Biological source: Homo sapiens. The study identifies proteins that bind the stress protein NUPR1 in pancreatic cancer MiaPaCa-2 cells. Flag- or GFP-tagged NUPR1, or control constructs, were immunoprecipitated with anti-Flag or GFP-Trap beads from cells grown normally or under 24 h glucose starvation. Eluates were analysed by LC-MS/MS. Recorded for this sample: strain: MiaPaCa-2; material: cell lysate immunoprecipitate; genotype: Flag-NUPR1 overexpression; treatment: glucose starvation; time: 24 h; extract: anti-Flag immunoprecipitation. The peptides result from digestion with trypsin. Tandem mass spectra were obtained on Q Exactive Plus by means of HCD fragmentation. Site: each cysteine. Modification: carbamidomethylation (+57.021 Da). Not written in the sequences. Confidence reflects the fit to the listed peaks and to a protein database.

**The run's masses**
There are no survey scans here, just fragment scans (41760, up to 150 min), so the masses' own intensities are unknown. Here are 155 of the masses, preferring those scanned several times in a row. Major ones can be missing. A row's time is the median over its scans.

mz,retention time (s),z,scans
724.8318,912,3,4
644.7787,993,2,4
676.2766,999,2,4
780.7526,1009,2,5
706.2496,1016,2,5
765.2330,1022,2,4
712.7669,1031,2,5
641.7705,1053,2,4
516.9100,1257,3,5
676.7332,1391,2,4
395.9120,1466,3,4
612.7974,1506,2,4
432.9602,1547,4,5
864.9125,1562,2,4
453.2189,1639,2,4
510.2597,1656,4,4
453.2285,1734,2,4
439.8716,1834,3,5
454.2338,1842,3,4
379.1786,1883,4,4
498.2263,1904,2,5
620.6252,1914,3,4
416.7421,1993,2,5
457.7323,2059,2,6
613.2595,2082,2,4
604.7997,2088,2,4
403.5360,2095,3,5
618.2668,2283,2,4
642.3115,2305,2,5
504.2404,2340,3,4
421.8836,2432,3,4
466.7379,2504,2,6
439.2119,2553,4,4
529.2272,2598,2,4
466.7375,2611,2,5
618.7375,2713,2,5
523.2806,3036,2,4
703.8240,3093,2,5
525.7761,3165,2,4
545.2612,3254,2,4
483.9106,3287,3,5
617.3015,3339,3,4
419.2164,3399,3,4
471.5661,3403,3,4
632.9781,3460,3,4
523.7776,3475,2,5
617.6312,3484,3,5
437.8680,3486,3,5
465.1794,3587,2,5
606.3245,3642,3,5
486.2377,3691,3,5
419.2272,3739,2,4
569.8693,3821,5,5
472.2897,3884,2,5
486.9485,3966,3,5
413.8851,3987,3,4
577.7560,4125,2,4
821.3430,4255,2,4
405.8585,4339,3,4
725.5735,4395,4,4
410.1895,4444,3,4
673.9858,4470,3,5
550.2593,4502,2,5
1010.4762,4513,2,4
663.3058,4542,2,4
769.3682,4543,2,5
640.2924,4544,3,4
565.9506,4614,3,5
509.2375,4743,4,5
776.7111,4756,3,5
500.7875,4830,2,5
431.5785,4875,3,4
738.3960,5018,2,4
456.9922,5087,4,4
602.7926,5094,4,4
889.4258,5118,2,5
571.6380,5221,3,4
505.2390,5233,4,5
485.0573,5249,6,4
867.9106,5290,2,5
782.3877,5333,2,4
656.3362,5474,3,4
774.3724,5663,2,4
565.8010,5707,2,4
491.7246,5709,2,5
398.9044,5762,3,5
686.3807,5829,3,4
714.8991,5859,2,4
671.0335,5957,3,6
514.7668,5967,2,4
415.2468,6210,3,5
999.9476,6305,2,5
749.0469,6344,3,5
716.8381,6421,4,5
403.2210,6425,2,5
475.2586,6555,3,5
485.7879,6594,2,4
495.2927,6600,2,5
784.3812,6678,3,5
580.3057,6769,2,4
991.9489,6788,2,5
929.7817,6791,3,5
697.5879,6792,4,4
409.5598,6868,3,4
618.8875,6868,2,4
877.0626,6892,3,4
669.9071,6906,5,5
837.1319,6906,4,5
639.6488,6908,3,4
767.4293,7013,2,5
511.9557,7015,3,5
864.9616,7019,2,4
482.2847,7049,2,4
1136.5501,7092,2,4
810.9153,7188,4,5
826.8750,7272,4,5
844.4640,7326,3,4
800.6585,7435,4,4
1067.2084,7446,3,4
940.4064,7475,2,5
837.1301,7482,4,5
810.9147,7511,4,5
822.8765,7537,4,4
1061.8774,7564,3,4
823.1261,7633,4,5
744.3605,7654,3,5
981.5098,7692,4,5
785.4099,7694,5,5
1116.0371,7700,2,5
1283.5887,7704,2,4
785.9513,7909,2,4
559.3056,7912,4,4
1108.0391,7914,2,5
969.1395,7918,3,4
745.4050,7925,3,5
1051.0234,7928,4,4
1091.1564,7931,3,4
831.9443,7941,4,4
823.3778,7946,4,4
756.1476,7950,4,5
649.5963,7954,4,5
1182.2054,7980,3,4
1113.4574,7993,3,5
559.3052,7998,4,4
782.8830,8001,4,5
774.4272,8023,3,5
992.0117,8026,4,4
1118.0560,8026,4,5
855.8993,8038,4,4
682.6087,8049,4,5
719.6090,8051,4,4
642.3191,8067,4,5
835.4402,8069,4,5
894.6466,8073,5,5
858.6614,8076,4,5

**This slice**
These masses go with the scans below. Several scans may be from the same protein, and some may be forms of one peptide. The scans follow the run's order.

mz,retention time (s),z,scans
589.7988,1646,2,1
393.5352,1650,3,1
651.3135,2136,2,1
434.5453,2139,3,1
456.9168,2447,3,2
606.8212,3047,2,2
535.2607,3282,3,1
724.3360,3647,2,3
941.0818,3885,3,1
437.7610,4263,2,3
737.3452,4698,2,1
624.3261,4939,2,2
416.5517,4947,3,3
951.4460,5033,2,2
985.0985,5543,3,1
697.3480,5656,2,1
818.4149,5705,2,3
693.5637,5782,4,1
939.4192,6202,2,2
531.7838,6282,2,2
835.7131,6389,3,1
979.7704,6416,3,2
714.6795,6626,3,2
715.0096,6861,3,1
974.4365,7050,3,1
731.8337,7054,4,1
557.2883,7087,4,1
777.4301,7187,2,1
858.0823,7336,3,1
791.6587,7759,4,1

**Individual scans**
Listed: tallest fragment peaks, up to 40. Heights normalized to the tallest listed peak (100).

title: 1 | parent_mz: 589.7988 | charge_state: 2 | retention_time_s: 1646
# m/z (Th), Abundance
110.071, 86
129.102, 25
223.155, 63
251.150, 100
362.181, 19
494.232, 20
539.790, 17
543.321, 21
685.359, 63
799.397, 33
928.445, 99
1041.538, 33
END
Explained peaks:
  110.071 imm H
  223.155 a2
  251.150 b2
  362.181 b3-H2O
  494.232 b4
  685.359 y6
  799.397 y7
  928.445 y8
  1041.538 y9
Candidates, best first:
1. HLENPPTSQR - 90%
From: Uncharacterized protein KIAA1671 (KIAA1671, Q9BY89)

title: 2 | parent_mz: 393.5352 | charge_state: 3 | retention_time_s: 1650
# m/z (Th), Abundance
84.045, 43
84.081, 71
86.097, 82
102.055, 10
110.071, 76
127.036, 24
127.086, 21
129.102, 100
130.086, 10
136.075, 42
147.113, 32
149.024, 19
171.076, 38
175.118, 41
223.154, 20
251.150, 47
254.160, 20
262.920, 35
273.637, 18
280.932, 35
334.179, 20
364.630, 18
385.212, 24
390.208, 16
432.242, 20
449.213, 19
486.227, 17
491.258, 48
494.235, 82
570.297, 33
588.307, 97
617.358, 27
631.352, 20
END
Explained peaks:
  84.045 imm E-H2O
  86.097 imm L/I
  102.055 imm E
  110.071 imm H
  175.118 y1
  223.154 a2
  251.150 b2
  334.179 y6-H2O^2
  390.208 y3
  491.258 y4
  494.235 b4
  570.297 y5-H2O
  588.307 y5
Candidates, best first:
1. HLENPPTSQR - 99%
From: Uncharacterized protein KIAA1671 (KIAA1671, Q9BY89)

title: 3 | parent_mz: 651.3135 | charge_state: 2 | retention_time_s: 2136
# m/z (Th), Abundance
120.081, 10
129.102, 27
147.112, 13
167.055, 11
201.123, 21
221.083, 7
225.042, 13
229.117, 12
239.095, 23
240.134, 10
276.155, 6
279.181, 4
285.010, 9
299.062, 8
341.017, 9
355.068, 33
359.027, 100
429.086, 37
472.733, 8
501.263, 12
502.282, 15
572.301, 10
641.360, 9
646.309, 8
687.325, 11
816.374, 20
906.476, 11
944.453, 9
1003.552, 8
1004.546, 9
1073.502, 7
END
Explained peaks:
  129.102 y1-H2O
  147.112 y1
  201.123 a2
  229.117 b2
  276.155 y2
  472.733 y8^2
  501.263 y4
  572.301 y5
  687.325 y6
  816.374 y7
  944.453 y8
  1073.502 y9
Candidates, best first:
1. DLEKEDAPQEK - 99%
From: Uncharacterized protein KIAA1671 (KIAA1671, Q9BY89)

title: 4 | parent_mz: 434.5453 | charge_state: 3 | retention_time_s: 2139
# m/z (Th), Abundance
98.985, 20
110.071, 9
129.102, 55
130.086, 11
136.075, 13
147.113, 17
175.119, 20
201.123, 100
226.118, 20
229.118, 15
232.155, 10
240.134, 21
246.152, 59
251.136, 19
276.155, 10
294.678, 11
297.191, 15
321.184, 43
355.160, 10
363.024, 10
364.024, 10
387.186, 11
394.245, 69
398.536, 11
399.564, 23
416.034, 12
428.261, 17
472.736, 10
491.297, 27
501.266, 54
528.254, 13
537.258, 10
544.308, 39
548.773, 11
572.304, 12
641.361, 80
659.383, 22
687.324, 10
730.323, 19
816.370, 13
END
Same neutral mass as scan 3, at another charge and at about the same time. Shared peaks include scan 3's b2, y1, y2, y4, y5, y6, y7 and y8^2.
Explained peaks:
  129.102 y1-H2O
  130.086 y1-NH3
  147.113 y1
  201.123 a2
  229.118 b2
  251.136 y4^2
  276.155 y2
  355.160 PQE internal
  387.186 y3-NH3
  472.736 y8^2
  501.266 y4
  528.254 y9-H2O^2
  537.258 y9^2
  572.304 y5
  687.324 y6
  730.323 b6
  816.370 y7
Candidates, best first:
1. DLEKEDAPQEK - 99%
From: Uncharacterized protein KIAA1671 (KIAA1671, Q9BY89)

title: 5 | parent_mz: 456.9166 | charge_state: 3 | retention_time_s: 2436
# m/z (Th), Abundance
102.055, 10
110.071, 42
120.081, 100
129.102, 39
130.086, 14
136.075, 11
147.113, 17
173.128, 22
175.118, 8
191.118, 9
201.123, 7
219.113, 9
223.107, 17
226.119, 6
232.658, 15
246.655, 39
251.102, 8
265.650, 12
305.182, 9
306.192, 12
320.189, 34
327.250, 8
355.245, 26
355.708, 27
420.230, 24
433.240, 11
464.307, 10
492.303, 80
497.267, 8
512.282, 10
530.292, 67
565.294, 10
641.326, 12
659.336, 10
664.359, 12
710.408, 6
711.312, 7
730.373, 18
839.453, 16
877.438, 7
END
Explained peaks:
  102.055 imm E
  110.071 imm H
  120.081 b2-NH3^2
  129.102 y1-H2O
  130.086 y1-NH3
  147.113 y1
  191.118 FA-CO internal
  219.113 FA internal
  226.119 PGA internal
  246.655 b4^2
  265.650 y6^2
  305.182 y3
  320.189 b5^2
  327.250 a3
  355.245 b3
  355.708 b6^2
  420.230 b7^2
  433.240 y5
  464.307 a4
  492.303 b4
  497.267 b9^2
  512.282 y6-H2O
  530.292 y6
  641.326 y7-H2O
  659.336 y7
  710.408 b6
  730.373 y8
  839.453 b7
  877.438 y9
Candidates, best first:
1. RVVHFAEPGAGTK - 99%
From: Unconventional myosin-XVIIIa (MYO18A, Q92614)

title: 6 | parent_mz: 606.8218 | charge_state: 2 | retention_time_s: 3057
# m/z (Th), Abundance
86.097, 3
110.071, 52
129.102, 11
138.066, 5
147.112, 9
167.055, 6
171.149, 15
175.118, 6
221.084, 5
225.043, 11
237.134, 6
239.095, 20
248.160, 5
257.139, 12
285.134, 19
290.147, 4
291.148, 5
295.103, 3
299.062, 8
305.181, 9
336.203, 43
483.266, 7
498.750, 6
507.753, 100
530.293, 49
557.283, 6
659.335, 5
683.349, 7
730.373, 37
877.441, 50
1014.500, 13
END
Against scan 5, the neutral mass is about 156.10 Da lighter. The peaks in common include scan 5's y1, y3, y6, y7, y8 and y9. Moved by the same mass: scan 5's b4 to 336.203 (b3 here), b7 to 683.349 (b6 here).
Explained peaks:
  110.071 imm H
  129.102 y1-H2O
  147.112 y1
  171.149 a2
  237.134 VH internal
  248.160 y2
  257.139 y6-NH3^2
  285.134 HF internal
  305.181 y3
  336.203 b3
  483.266 b4
  498.750 y10-H2O^2
  507.753 y10^2
  530.293 y6
  557.283 y11^2
  659.335 y7
  683.349 b6
  730.373 y8
  877.441 y9
  1014.500 y10
Candidates, best first:
1. VVHFAEPGAGTK - 99%
From: Unconventional myosin-XVIIIa (MYO18A, Q92614)

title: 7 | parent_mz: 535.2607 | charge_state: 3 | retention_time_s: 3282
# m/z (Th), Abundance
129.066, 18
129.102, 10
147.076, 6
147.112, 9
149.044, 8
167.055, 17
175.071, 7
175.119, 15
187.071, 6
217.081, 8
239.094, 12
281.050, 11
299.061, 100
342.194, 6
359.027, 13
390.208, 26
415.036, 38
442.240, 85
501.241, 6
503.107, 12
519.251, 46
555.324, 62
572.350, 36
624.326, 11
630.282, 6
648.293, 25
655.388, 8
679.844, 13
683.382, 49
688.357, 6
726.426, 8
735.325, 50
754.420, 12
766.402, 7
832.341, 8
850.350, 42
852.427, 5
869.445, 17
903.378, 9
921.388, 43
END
Explained peaks:
  175.119 y1
  187.071 AD internal
  217.081 SE internal
  342.194 b6^2
  390.208 y3
  442.240 b4
  501.241 y4-H2O
  519.251 y4
  555.324 b5
  630.282 y5-H2O
  648.293 y5
  655.388 a6
  683.382 b6
  726.426 a7
  735.325 y6
  754.420 b7
  832.341 y7-H2O
  850.350 y7
  852.427 b8-NH3
  869.445 b8
  903.378 y8-H2O
  921.388 y8
Candidates, best first:
1. RLGDLQADSEESQR - 99%
From: Unconventional myosin-XVIIIa (MYO18A, Q92614)

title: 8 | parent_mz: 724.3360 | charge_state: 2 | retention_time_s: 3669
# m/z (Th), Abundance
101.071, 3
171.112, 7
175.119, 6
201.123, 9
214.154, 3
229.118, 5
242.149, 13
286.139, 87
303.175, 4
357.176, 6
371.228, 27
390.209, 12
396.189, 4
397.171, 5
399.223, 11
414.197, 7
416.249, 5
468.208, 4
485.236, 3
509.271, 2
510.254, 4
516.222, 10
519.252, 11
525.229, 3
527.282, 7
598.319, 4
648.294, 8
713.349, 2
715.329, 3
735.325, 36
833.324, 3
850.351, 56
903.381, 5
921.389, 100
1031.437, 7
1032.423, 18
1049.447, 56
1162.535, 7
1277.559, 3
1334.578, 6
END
Compared with scan 7, this peptide measures about 156.10 Da lighter. The peaks in common include scan 7's y1, y3, y4, y5, y6, y7 and y8. Shifted by that mass: scan 7's b4 to 286.139 (b3 here), b5 to 399.223 (b4 here), b6 to 527.282 (b5 here), b7 to 598.319 (b6 here), b8 to 713.349 (b7 here).
Explained peaks:
  101.071 imm Q
  171.112 b2
  175.119 y1
  201.123 DL-CO internal
  214.154 LQ-CO internal
  229.118 DL internal
  242.149 LQ internal
  286.139 b3
  303.175 y2
  357.176 DLQ internal
  371.228 a4
  390.209 y3
  399.223 b4
  414.197 GDLQ internal
  509.271 b5-H2O
  510.254 b5-NH3
  516.222 y9-H2O^2
  519.252 y4
  525.229 y9^2
  527.282 b5
  598.319 b6
  648.294 y5
  713.349 b7
  715.329 prec-H2O^2
  735.325 y6
  833.324 y7-NH3
  850.351 y7
  903.381 y8-H2O
  921.389 y8
  1031.437 y9-H2O
  1032.423 y9-NH3
  1049.447 y9
  1162.535 y10
  1277.559 y11
  1334.578 y12
Candidates, best first:
1. LGDLQADSEESQR - 99%
From: Unconventional myosin-XVIIIa (MYO18A, Q92614)

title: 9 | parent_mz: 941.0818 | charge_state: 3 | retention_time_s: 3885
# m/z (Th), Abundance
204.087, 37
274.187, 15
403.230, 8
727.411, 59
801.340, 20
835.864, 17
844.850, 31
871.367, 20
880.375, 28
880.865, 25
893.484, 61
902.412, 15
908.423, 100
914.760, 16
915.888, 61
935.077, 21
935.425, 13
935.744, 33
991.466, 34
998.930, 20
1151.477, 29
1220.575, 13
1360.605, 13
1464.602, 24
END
Explained peaks:
  274.187 y2
  403.230 y3
  727.411 y6
  801.340 b15^2
  835.864 y15^2
  844.850 b16^2
  871.367 b17-H2O^2
  880.375 b17^2
  893.484 y8-H3PO4
  908.423 prec-H3PO4^3
  915.888 b18^2
  935.077 prec-H2O^3
  991.466 y8
  998.930 b20-H3PO4^2
  1151.477 b11
  1220.575 y11
  1464.602 b14
Candidates, best first:
1. SRDESASETSTPSEHSAAPS[+79.9663]PQVEVR - 90%
From: Unconventional myosin-XVIIIa (MYO18A, Q92614)

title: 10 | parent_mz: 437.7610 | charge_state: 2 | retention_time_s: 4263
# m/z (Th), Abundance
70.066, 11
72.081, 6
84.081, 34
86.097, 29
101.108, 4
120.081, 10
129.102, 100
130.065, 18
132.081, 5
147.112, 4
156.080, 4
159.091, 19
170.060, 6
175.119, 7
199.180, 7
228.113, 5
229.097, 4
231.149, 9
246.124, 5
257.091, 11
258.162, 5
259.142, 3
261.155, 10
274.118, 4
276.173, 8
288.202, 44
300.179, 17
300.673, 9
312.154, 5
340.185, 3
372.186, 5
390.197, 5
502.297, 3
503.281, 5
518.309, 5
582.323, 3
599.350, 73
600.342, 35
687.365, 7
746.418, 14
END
Explained peaks:
  70.066 imm P
  72.081 imm V
  84.081 imm K-NH3
  86.097 imm L/I
  101.108 a1
  120.081 imm F
  175.119 y1
  258.162 b2-H2O
  259.142 b2-NH3
  276.173 b2
  288.202 y2
  300.179 y5^2
  312.154 PVD internal
  502.297 y4
  582.323 y5-NH3
  599.350 y5
  746.418 y6
Candidates, best first:
1. KFPVDLR - 99%
From: Unconventional myosin-XVIIIa (MYO18A, Q92614)

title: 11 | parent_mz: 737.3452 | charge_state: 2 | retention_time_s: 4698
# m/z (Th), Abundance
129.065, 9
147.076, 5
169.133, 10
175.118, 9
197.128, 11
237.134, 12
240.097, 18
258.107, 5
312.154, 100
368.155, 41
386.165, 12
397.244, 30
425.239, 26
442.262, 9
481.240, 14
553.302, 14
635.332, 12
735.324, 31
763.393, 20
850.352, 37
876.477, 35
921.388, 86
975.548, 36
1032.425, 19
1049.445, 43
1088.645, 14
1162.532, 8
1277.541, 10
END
Relative to scan 8, this peptide measures about 26.02 Da heavier. Recurring here: that scan's y1, y6, y7, y8, y9 and y10. Shifted by that mass: that scan's b2 to 197.128, b3 to 312.154, b4 to 425.239, b5 to 553.302.
Explained peaks:
  169.133 a2
  175.118 y1
  197.128 b2
  312.154 b3
  397.244 a4
  425.239 b4
  553.302 b5
  735.324 y6
  850.352 y7
  921.388 y8
  1032.425 y9-NH3
  1049.445 y9
  1162.532 y10
Candidates, best first:
1. [+26.0157]-LGDLQADSEESQR - 90%
From: Unconventional myosin-XVIIIa (MYO18A, Q92614)

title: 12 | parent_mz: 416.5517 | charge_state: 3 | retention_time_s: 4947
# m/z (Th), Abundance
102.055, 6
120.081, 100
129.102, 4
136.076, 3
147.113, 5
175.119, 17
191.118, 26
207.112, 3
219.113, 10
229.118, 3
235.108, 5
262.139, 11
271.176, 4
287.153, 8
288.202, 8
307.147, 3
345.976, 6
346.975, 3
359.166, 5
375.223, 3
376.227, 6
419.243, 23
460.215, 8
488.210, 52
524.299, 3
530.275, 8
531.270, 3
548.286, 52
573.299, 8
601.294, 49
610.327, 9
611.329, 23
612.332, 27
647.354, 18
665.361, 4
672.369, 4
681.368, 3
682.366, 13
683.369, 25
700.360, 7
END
Explained peaks:
  102.055 imm E
  175.119 y1
  229.118 VE internal
  271.176 y2-NH3
  288.202 y2
  359.166 b3
  419.243 y3
  460.215 a4
  488.210 b4
  530.275 y4-H2O
  548.286 y4
  573.299 a5
  601.294 b5
  647.354 y5
  672.369 a6
  700.360 b6
Candidates, best first:
1. SRDEIVEMIR - 99%
From: Unconventional myosin-XVIIIa (MYO18A, Q92614)

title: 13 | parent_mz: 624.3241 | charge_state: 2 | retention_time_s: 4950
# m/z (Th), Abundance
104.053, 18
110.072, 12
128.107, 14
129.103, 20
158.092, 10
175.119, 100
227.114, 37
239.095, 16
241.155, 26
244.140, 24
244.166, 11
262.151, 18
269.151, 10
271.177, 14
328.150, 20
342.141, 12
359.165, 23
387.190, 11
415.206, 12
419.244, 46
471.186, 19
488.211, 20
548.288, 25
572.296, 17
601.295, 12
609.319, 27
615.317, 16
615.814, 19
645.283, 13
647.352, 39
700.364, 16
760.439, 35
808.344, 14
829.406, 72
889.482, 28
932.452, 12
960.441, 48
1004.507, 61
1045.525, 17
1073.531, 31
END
The same neutral mass as scan 12, in a different charge state and at about the same time. Shared peaks include that scan's b3, b4, b5, b6, y1, y3, y4 and y5.
Explained peaks:
  104.053 imm M
  158.092 y1-NH3
  175.119 y1
  227.114 b2-NH3
  244.140 b2
  271.177 y2-NH3
  342.141 b3-NH3
  359.165 b3
  415.206 b7^2
  419.244 y3
  471.186 b4-NH3
  488.211 b4
  548.288 y4
  572.296 y9-NH3^2
  601.295 b5
  615.317 prec-H2O^2
  615.814 prec-NH3^2
  647.352 y5
  700.364 b6
  760.439 y6
  829.406 b7
  889.482 y7
  932.452 a8
  960.441 b8
  1004.507 y8
  1073.531 b9
Candidates, best first:
1. SRDEIVEMIR - 99%
From: Unconventional myosin-XVIIIa (MYO18A, Q92614)

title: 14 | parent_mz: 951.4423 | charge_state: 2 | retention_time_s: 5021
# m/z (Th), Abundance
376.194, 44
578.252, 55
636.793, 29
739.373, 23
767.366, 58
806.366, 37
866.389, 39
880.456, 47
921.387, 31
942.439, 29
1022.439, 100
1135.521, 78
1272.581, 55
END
Explained peaks:
  376.194 y3
  578.252 y5
  636.793 y11^2
  739.373 a8
  767.366 b8
  806.366 y7
  866.389 y16^2
  880.456 b9
  921.387 y8
  942.439 prec-H2O^2
  1022.439 y9
  1135.521 y10
  1272.581 y11
Candidates, best first:
1. VASGSDLHLTDIDSDSNR - 90%
From: Unconventional myosin-XVIIIa (MYO18A, Q92614)

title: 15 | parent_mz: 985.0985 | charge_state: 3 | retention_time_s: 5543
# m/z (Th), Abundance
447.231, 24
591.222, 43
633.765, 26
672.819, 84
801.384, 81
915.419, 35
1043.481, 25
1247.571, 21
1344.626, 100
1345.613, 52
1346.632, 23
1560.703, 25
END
Explained peaks:
  447.231 y5
  591.222 b10^2
  672.819 y13^2
  801.384 y8
  915.419 y9
  1043.481 y10
  1247.571 y12
  1344.626 y13
  1560.703 y15
Candidates, best first:
1. SSQHSLCSM[+15.9949]M[+15.9949]IVDTPGFQNPEQGGSAR - 90%
From: Unconventional myosin-XVIIIa (MYO18A, Q92614)

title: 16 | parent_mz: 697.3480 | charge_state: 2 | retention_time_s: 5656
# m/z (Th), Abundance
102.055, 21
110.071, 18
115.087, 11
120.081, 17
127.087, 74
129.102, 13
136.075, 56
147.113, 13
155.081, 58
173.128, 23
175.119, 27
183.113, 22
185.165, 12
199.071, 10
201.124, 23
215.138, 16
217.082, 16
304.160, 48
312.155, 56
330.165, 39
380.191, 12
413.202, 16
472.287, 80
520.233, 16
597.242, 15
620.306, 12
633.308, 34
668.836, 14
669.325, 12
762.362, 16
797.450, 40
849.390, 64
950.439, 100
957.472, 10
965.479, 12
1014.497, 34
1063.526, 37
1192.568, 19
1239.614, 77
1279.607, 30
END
Explained peaks:
  127.087 a2
  155.081 b2
  175.119 y1
  380.191 b4
  413.202 DPLS internal
  472.287 y4
  597.242 b6
  620.306 y11^2
  668.836 y12^2
  797.450 y7
  957.472 y8
  1014.497 y9
  1239.614 y11
Candidates, best first:
1. GPPQGCPLDPLSR - 98%
From: Uncharacterized protein KIAA1671 (KIAA1671, Q9BY89)
Likely also present: ISELTSELTDER, 2+, precursor 696.85. Ions: b2 201.124, y2 304.160, b3 330.165, y4 520.233, y6 762.362, y7 849.390, y8 950.439, y9 1063.526, y10 1192.568

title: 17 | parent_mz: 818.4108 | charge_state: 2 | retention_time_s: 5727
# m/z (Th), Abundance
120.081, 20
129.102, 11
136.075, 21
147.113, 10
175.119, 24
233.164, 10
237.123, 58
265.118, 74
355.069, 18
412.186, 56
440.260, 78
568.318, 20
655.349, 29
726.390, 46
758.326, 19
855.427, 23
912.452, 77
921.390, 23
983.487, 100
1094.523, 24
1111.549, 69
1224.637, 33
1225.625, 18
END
Explained peaks:
  120.081 imm F
  136.075 imm Y
  175.119 y1
  237.123 a2
  265.118 b2
  412.186 b3
  440.260 y4
  568.318 y6
  655.349 y7
  726.390 y8
  855.427 y9
  912.452 y10
  983.487 y11
  1094.523 y12-NH3
  1111.549 y12
  1224.637 y13
Candidates, best first:
1. TYFLQAGEASGAPPAR - 99%
From: Uncharacterized protein KIAA1671 (KIAA1671, Q9BY89)

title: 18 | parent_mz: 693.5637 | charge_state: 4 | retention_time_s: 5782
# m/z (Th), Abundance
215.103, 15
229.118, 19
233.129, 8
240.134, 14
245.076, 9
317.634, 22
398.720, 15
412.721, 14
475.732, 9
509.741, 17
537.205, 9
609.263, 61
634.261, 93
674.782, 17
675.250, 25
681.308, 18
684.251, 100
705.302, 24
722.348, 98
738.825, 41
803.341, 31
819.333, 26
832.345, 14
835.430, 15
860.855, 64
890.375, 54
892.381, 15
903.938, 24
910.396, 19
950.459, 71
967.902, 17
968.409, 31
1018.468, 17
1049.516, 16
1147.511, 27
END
Explained peaks:
  215.103 DV internal
  229.118 b2
  245.076 DE internal
  317.634 y5^2
  475.732 b9^2
  509.741 y9^2
  537.205 y4
  609.263 b6
  634.261 y5
  681.308 y12^2
  705.302 y6
  722.348 b7
  738.825 y13^2
  803.341 y14^2
  819.333 y7
  835.430 b8
  860.855 y15^2
  890.375 y8
  910.396 y16^2
  950.459 b9
  967.902 y17^2
  968.409 y17^2 isotope
  1018.468 y9
  1049.516 b10
  1147.511 y10
Candidates, best first:
1. LDHDGAILDVDEDDVEKANAPSCDR selected as M+2 - 99%
From: Unconventional myosin-XVIIIa (MYO18A, Q92614)

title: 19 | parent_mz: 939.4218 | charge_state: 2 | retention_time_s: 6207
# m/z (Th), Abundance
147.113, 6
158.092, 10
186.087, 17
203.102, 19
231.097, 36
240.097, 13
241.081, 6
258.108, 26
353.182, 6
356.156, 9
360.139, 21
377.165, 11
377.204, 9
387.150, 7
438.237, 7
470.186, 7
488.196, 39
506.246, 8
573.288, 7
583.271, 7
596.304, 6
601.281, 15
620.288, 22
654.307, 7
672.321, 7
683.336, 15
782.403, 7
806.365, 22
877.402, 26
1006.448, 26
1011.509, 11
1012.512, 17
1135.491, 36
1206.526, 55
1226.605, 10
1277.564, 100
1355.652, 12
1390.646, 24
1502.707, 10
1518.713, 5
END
Explained peaks:
  147.113 y1
  203.102 a2
  231.097 b2
  240.097 EQ-H2O internal
  258.108 EQ internal
  360.139 b3
  377.204 y3
  387.150 EEQ internal
  470.186 b4-H2O
  488.196 b4
  506.246 y4
  573.288 a5
  583.271 b5-H2O
  601.281 b5
  620.288 y5
  654.307 b6-H2O
  672.321 b6
  806.365 y6
  877.402 y7
  1006.448 y8
  1135.491 y9
  1206.526 y10
  1277.564 y11
  1390.646 y12
  1518.713 y13
Candidates, best first:
1. TEEQIAAEEAWNETEK - 99%
From: Unconventional myosin-XVIIIa (MYO18A, Q92614)
Likely also present: NASTFEDVTQVSSAYQK, 2+, precursor 937.94. Ions: b2 186.087, y3 438.237, y5 596.304, y6 683.336, y7 782.403, y9 1011.509

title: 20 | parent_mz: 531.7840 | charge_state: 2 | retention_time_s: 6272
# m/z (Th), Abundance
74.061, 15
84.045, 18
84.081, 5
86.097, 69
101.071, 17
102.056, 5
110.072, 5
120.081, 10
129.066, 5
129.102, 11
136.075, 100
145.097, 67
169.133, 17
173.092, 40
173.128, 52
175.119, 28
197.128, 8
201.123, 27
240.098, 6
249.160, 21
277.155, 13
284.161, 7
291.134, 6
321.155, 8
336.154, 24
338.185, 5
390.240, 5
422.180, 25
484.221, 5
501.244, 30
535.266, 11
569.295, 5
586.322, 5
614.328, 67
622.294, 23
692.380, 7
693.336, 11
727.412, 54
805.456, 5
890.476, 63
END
Explained peaks:
  74.061 a1
  86.097 imm L/I
  136.075 imm Y
  145.097 a2
  173.092 b2
  175.119 y1
  249.160 YL-CO internal
  277.155 YL internal
  321.155 y2-NH3
  336.154 b3
  338.185 y2
  390.240 YLL internal
  484.221 y3-NH3
  501.244 y3
  614.328 y4
  727.412 y5
  890.476 y6
Candidates, best first:
1. TAYLLYYR - 99%
From: Ubiquitin carboxyl-terminal hydrolase 10 (USP10, Q14694)

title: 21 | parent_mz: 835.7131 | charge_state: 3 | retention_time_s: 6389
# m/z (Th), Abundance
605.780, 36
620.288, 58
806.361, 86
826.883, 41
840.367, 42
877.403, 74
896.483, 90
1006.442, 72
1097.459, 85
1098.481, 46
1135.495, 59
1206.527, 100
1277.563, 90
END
Compared with scan 19, the neutral mass is about 627.29 Da heavier. The peaks in common include scan 19's y5, y6, y7, y8, y9, y10 and y11.
Explained peaks:
  605.780 b11-H2O^2
  620.288 y5
  806.361 y6
  840.367 b8-H2O
  877.403 y7
  1006.442 y8
  1135.495 y9
  1206.527 y10
  1277.563 y11
Candidates, best first:
1. EPSDAKTEEQIAAEEAWNETEK - 90%
From: Unconventional myosin-XVIIIa (MYO18A, Q92614)

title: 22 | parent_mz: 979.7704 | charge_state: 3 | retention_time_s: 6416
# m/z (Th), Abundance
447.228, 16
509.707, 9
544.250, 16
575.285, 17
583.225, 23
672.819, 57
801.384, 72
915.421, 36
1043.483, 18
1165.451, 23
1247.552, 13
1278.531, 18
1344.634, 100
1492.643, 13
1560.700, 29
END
Compared with scan 15, the neutral mass is about 15.98 Da lighter. Shared peaks include that scan's y5, y8, y9, y10, y12, y13, y13^2 and y15. Shifted by that mass, divided by the ion's charge: scan 15's b10^2 to 583.225.
Explained peaks:
  447.228 y5
  509.707 b9^2
  544.250 PGFQN internal
  575.285 y6
  583.225 b10^2
  672.819 y13^2
  801.384 y8
  915.421 y9
  1043.483 y10
  1165.451 b10
  1247.552 y12
  1278.531 b11
  1344.634 y13
  1492.643 b13
  1560.700 y15
Candidates, best first:
1. SSQHSLCSMM[+15.9949]IVDTPGFQNPEQGGSAR - 60%
2. SSQHSLCSM[+15.9949]MIVDTPGFQNPEQGGSAR - 30%
From: Unconventional myosin-XVIIIa (MYO18A, Q92614)

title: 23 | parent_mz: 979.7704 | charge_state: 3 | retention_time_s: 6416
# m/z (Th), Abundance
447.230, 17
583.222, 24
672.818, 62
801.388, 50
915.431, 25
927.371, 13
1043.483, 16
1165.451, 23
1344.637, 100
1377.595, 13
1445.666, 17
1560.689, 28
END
Against scan 15, this peptide measures about 15.98 Da lighter. Recurring here: that scan's y5, y8, y9, y10, y13, y13^2 and y15. Shifted by that mass, divided by the ion's charge: that scan's b10^2 to 583.222.
Explained peaks:
  447.230 y5
  583.222 b10^2
  672.818 y13^2
  801.388 y8
  915.431 y9
  1043.483 y10
  1165.451 b10
  1344.637 y13
  1377.595 b12
  1445.666 y14
  1560.689 y15
Candidates, best first:
1. SSQHSLCSMM[+15.9949]IVDTPGFQNPEQGGSAR - 55%
2. SSQHSLCSM[+15.9949]MIVDTPGFQNPEQGGSAR - 35%
From: Unconventional myosin-XVIIIa (MYO18A, Q92614)

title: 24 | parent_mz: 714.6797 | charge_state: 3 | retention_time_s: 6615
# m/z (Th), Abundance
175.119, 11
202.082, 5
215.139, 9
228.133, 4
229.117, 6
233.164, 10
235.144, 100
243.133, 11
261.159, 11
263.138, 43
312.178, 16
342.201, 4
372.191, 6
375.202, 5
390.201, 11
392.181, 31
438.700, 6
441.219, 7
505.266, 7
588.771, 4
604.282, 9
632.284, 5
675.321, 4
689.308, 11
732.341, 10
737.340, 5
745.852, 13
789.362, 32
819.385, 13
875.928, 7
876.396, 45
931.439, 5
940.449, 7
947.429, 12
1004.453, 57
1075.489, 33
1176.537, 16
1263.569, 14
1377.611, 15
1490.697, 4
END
Explained peaks:
  175.119 y1
  202.082 NS internal
  215.139 EL-CO internal
  228.133 LN internal
  229.117 VE internal
  233.164 LF-CO internal
  235.144 a2
  243.133 EL internal
  261.159 LF internal
  263.138 b2
  312.178 y2
  342.201 VEL internal
  372.191 ELF-H2O internal
  375.202 FLN internal
  390.201 ELF internal
  392.181 b3
  438.700 y8^2
  441.219 y3
  505.266 b4
  588.771 y12^2
  604.282 y4
  632.284 y13^2
  675.321 y5
  689.308 y14^2
  732.341 y6
  737.340 y15-NH3^2
  745.852 y15^2
  789.362 y7
  819.385 y16^2
  875.928 y17^2
  876.396 y8
  931.439 y18-H2O^2
  940.449 y18^2
  947.429 y9
  1004.453 y10
  1075.489 y11
  1176.537 y12
  1263.569 y13
  1377.611 y14
  1490.697 y15
Candidates, best first:
1. YVELFLNSTAGASGGAYEHR - 99%
From: Heterogeneous nuclear ribonucleoprotein H (HNRNPH1, P31943)

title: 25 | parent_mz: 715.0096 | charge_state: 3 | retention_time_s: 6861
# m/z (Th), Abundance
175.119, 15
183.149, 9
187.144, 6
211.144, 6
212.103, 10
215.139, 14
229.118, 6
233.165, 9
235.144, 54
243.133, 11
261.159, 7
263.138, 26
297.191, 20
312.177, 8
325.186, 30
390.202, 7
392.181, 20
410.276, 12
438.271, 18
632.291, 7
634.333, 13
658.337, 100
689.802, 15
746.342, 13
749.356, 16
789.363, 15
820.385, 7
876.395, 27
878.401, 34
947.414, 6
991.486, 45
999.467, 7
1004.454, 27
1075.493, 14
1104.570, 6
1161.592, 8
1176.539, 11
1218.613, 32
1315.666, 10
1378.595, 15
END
Relative to scan 24, the neutral mass is about 0.99 Da heavier. Recurring here: scan 24's y1, y2, y7, y8, y10, y11, y12 and y13^2. Moved by the same mass, divided by the ion's charge: that scan's y14 to 1378.595, y14^2 to 689.802, y15^2 to 746.342.
Explained peaks:
  175.119 y1
  235.144 a2
  263.138 b2
  312.177 y2
  390.202 ELF internal
  392.181 b3
  632.291 y13^2
  689.802 y14^2
  746.342 y15^2
  789.363 y7
  876.395 y8
  1004.454 y10
  1075.493 y11
  1176.539 y12
  1378.595 y14
Candidates, best first:
1. YVELFLN[+0.9840]STAGASGGAYEHR - 99%
From: Heterogeneous nuclear ribonucleoprotein H (HNRNPH1, P31943)

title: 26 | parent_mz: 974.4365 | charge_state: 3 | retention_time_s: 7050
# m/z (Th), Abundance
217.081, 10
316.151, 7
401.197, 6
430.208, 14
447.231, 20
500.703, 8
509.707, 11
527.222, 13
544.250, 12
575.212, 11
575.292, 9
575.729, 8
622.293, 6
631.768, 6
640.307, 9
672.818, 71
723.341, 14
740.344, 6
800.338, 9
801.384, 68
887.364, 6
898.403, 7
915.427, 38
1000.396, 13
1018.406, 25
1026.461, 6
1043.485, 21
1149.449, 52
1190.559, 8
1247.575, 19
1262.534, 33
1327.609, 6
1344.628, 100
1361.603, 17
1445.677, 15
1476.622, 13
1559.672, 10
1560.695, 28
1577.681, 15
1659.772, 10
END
Relative to scan 15, this peptide measures about 31.99 Da lighter. Shared peaks include that scan's y5, y8, y9, y10, y12, y13, y13^2 and y15.
Explained peaks:
  217.081 DT internal
  316.151 VDT internal
  401.197 y8^2
  430.208 y5-NH3
  447.231 y5
  500.703 b9-H2O^2
  509.707 b9^2
  527.222 b5
  544.250 PGFQN internal
  575.292 y6
  622.293 b6-H2O
  631.768 b11^2
  640.307 b6
  672.818 y13^2
  723.341 y14^2
  800.338 b7
  801.384 y8
  887.364 b8
  898.403 y9-NH3
  915.427 y9
  1000.396 b9-H2O
  1018.406 b9
  1026.461 y10-NH3
  1043.485 y10
  1149.449 b10
  1190.559 y11
  1247.575 y12
  1262.534 b11
  1327.609 y13-NH3
  1344.628 y13
  1361.603 b12
  1445.677 y14
  1476.622 b13
  1559.672 b14-H2O
  1560.695 y15
  1577.681 b14
  1659.772 y16
Candidates, best first:
1. SSQHSLCSMMIVDTPGFQNPEQGGSAR - 99%
From: Unconventional myosin-XVIIIa (MYO18A, Q92614)

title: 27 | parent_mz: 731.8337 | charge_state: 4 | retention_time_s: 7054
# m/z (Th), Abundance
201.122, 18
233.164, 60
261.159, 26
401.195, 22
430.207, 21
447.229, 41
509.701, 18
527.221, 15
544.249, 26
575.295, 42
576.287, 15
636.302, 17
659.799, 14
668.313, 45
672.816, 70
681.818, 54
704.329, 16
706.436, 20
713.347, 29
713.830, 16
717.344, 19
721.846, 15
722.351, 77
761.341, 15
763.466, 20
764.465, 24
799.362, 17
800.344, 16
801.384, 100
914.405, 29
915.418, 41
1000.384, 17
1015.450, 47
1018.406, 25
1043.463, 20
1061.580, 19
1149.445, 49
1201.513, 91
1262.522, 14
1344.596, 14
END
Explained peaks:
  201.122 SL internal
  401.195 y8^2
  430.207 y5-NH3
  447.229 y5
  509.701 b9^2
  527.221 b5
  544.249 PGFQN internal
  672.816 y13^2
  704.329 y7
  801.384 y8
  915.418 y9
  1000.384 b9-H2O
  1018.406 b9
  1149.445 b10
  1262.522 b11
Candidates, best first:
1. SSQHSLCSMMIVDTPGFQNPEQGGSAR selected as M+3 - 90%
From: Unconventional myosin-XVIIIa (MYO18A, Q92614)

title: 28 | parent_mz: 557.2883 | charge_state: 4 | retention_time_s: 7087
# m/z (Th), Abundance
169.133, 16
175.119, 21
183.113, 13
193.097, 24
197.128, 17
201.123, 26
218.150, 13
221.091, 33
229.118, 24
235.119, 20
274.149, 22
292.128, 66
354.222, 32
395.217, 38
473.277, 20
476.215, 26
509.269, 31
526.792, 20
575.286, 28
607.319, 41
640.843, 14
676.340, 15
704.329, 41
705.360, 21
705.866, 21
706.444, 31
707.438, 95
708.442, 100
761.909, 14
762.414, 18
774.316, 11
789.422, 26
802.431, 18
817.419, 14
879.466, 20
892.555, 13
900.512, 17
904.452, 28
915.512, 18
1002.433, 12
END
Explained peaks:
  183.113 b2-NH3
  201.123 y2-NH3
  218.150 y2
  476.215 b4
  526.792 y9^2
  575.286 b5
  640.843 y11^2
  676.340 y17^3
  704.329 b6
  705.360 y12^2
  705.866 y12^2 isotope
  761.909 y13^2
  762.414 y13^2 isotope
  789.422 a7
  802.431 y7
  817.419 b7
  915.512 y8
Candidates, best first:
1. KAM[+15.9949]EVEIEDLHLQIDDIAK - 99%
From: Unconventional myosin-XVIIIa (MYO18A, Q92614)

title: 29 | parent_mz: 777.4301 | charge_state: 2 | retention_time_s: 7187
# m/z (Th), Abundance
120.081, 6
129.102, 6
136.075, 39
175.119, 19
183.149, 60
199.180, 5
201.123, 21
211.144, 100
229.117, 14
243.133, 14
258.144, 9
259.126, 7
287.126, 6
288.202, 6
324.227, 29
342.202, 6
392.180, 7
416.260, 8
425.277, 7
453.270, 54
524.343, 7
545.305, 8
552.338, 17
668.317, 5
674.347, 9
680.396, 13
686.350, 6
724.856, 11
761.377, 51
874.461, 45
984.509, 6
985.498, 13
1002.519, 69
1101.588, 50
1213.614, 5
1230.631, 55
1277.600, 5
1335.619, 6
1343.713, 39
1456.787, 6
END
Explained peaks:
  175.119 y1
  183.149 a2
  201.123 LS internal
  211.144 b2
  229.117 EV internal
  243.133 IE internal
  288.202 y2
  324.227 b3
  342.202 IEV internal
  416.260 y3
  425.277 a4
  453.270 b4
  524.343 a5
  545.305 y4
  552.338 b5
  674.347 y5
  680.396 b6
  761.377 y6
  874.461 y7
  984.509 y8-H2O
  985.498 y8-NH3
  1002.519 y8
  1101.588 y9
  1213.614 y10-NH3
  1230.631 y10
  1343.713 y11
  1456.787 y12
Candidates, best first:
1. PLIEVQLSEEQIR - 99%
From: Unconventional myosin-XVIIIa (MYO18A, Q92614)

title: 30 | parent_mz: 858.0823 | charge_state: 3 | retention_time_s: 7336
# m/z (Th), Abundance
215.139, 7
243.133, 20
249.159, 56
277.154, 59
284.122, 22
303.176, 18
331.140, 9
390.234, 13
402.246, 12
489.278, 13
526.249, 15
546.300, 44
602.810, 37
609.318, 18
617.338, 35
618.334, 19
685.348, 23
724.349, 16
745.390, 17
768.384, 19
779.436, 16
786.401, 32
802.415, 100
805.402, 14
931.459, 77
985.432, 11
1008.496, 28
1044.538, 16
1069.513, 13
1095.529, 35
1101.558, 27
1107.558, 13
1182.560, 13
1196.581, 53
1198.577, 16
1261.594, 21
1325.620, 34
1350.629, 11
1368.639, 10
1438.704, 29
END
Explained peaks:
  215.139 LE-CO internal
  243.133 LE internal
  284.122 PAD internal
  303.176 y2
  402.246 y3
  489.278 y4
  526.249 PADLE internal
  546.300 y5
  617.338 y6
  685.348 b6
  745.390 y7
  768.384 b7-H2O
  786.401 b7
  802.415 y8
  931.459 y9
  1044.538 y10
  1069.513 b10
  1101.558 y11
  1261.594 y12
Candidates, best first:
1. QLSQEVTPADLECGLEGQAGSVQR - 99%
From: Uncharacterized protein KIAA1671 (KIAA1671, Q9BY89)

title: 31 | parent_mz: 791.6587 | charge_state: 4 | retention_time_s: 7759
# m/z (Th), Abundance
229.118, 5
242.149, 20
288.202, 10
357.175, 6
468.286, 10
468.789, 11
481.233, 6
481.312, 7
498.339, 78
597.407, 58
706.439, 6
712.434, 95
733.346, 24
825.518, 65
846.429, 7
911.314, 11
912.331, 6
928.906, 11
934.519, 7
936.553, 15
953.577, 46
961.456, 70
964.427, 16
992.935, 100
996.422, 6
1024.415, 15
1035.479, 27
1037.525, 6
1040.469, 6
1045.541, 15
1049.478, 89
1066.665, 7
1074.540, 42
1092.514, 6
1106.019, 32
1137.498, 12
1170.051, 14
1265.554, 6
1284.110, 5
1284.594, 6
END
Explained peaks:
  229.118 LD internal
  242.149 LQ internal
  288.202 y2
  357.175 QLD internal
  468.286 y8-H2O^2
  468.789 y8-H2O^2 isotope
  481.233 b9^2
  481.312 y4-NH3
  498.339 y4
  597.407 y5
  712.434 y6
  733.346 b7
  825.518 y7
  846.429 b8
  928.906 b17^2
  936.553 y8-NH3
  953.577 y8
  961.456 b9
  964.427 b18^2
  992.935 b19^2
  1040.469 b20-H2O^2
  1045.541 y19^2
  1049.478 b20^2
  1066.665 y9
  1074.540 b10
  1106.019 b21^2
  1170.051 b22^2
  1284.110 b24^2
Candidates, best first:
1. RVSSSSELDLPSGDHCEAGLLQLDVPLLR - 99%
From: Unconventional myosin-XVIIIa (MYO18A, Q92614)

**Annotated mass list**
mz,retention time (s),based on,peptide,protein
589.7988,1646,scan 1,HLENPPTSQR,KIAA1671
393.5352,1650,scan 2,HLENPPTSQR,KIAA1671
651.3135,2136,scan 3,DLEKEDAPQEK,KIAA1671
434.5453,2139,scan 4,DLEKEDAPQEK,KIAA1671
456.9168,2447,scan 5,RVVHFAEPGAGTK,MYO18A
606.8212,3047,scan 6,VVHFAEPGAGTK,MYO18A
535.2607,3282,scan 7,RLGDLQADSEESQR,MYO18A
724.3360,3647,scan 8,LGDLQADSEESQR,MYO18A
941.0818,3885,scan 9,SRDESASETSTPSEHSAAPS[+79.9663]PQVEVR,MYO18A
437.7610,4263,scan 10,KFPVDLR,MYO18A
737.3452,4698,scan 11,[+26.0157]-LGDLQADSEESQR,MYO18A
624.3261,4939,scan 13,SRDEIVEMIR,MYO18A
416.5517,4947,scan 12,SRDEIVEMIR,MYO18A
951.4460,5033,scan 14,VASGSDLHLTDIDSDSNR,MYO18A
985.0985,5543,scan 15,SSQHSLCSM[+15.9949]M[+15.9949]IVDTPGFQNPEQGGSAR,MYO18A
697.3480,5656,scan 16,GPPQGCPLDPLSR,KIAA1671
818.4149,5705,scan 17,TYFLQAGEASGAPPAR,KIAA1671
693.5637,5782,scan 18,LDHDGAILDVDEDDVEKANAPSCDR selected as M+2,MYO18A
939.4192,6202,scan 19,TEEQIAAEEAWNETEK,MYO18A
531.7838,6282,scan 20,TAYLLYYR,USP10
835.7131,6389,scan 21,EPSDAKTEEQIAAEEAWNETEK,MYO18A
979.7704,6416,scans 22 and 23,SSQHSLCSMM[+15.9949]IVDTPGFQNPEQGGSAR (site uncertain),MYO18A
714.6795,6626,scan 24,YVELFLNSTAGASGGAYEHR,HNRNPH1
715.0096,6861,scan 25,YVELFLN[+0.9840]STAGASGGAYEHR,HNRNPH1
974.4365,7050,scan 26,SSQHSLCSMMIVDTPGFQNPEQGGSAR,MYO18A
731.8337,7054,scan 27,SSQHSLCSMMIVDTPGFQNPEQGGSAR selected as M+3,MYO18A
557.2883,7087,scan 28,KAM[+15.9949]EVEIEDLHLQIDDIAK,MYO18A
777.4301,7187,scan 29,PLIEVQLSEEQIR,MYO18A
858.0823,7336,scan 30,QLSQEVTPADLECGLEGQAGSVQR,KIAA1671
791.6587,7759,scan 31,RVSSSSELDLPSGDHCEAGLLQLDVPLLR,MYO18A

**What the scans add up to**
- Scans 1, 2, 3, 4, 16, 17 and 30: 5 peptides of Uncharacterized protein KIAA1671 (KIAA1671, Q9BY89). These scans cover residues 31-46, 719-728, 772-795, 877-889 and 1470-1480 of its 1806 residues.
- Scans 5, 6, 7, 8, 9, 10, 11, 12, 13, 14, 15, 18, 19, 21, 22, 23, 26, 27, 28, 29 and 31: 15 peptides of Unconventional myosin-XVIIIa (MYO18A, Q92614). These scans cover residues 70-87, 145-170, 200-206, 252-264, 288-297, 330-351, 382-406, 777-803, 1065-1093, 1245-1257, 1410-1423 and 1707-1725 of its 2054 residues.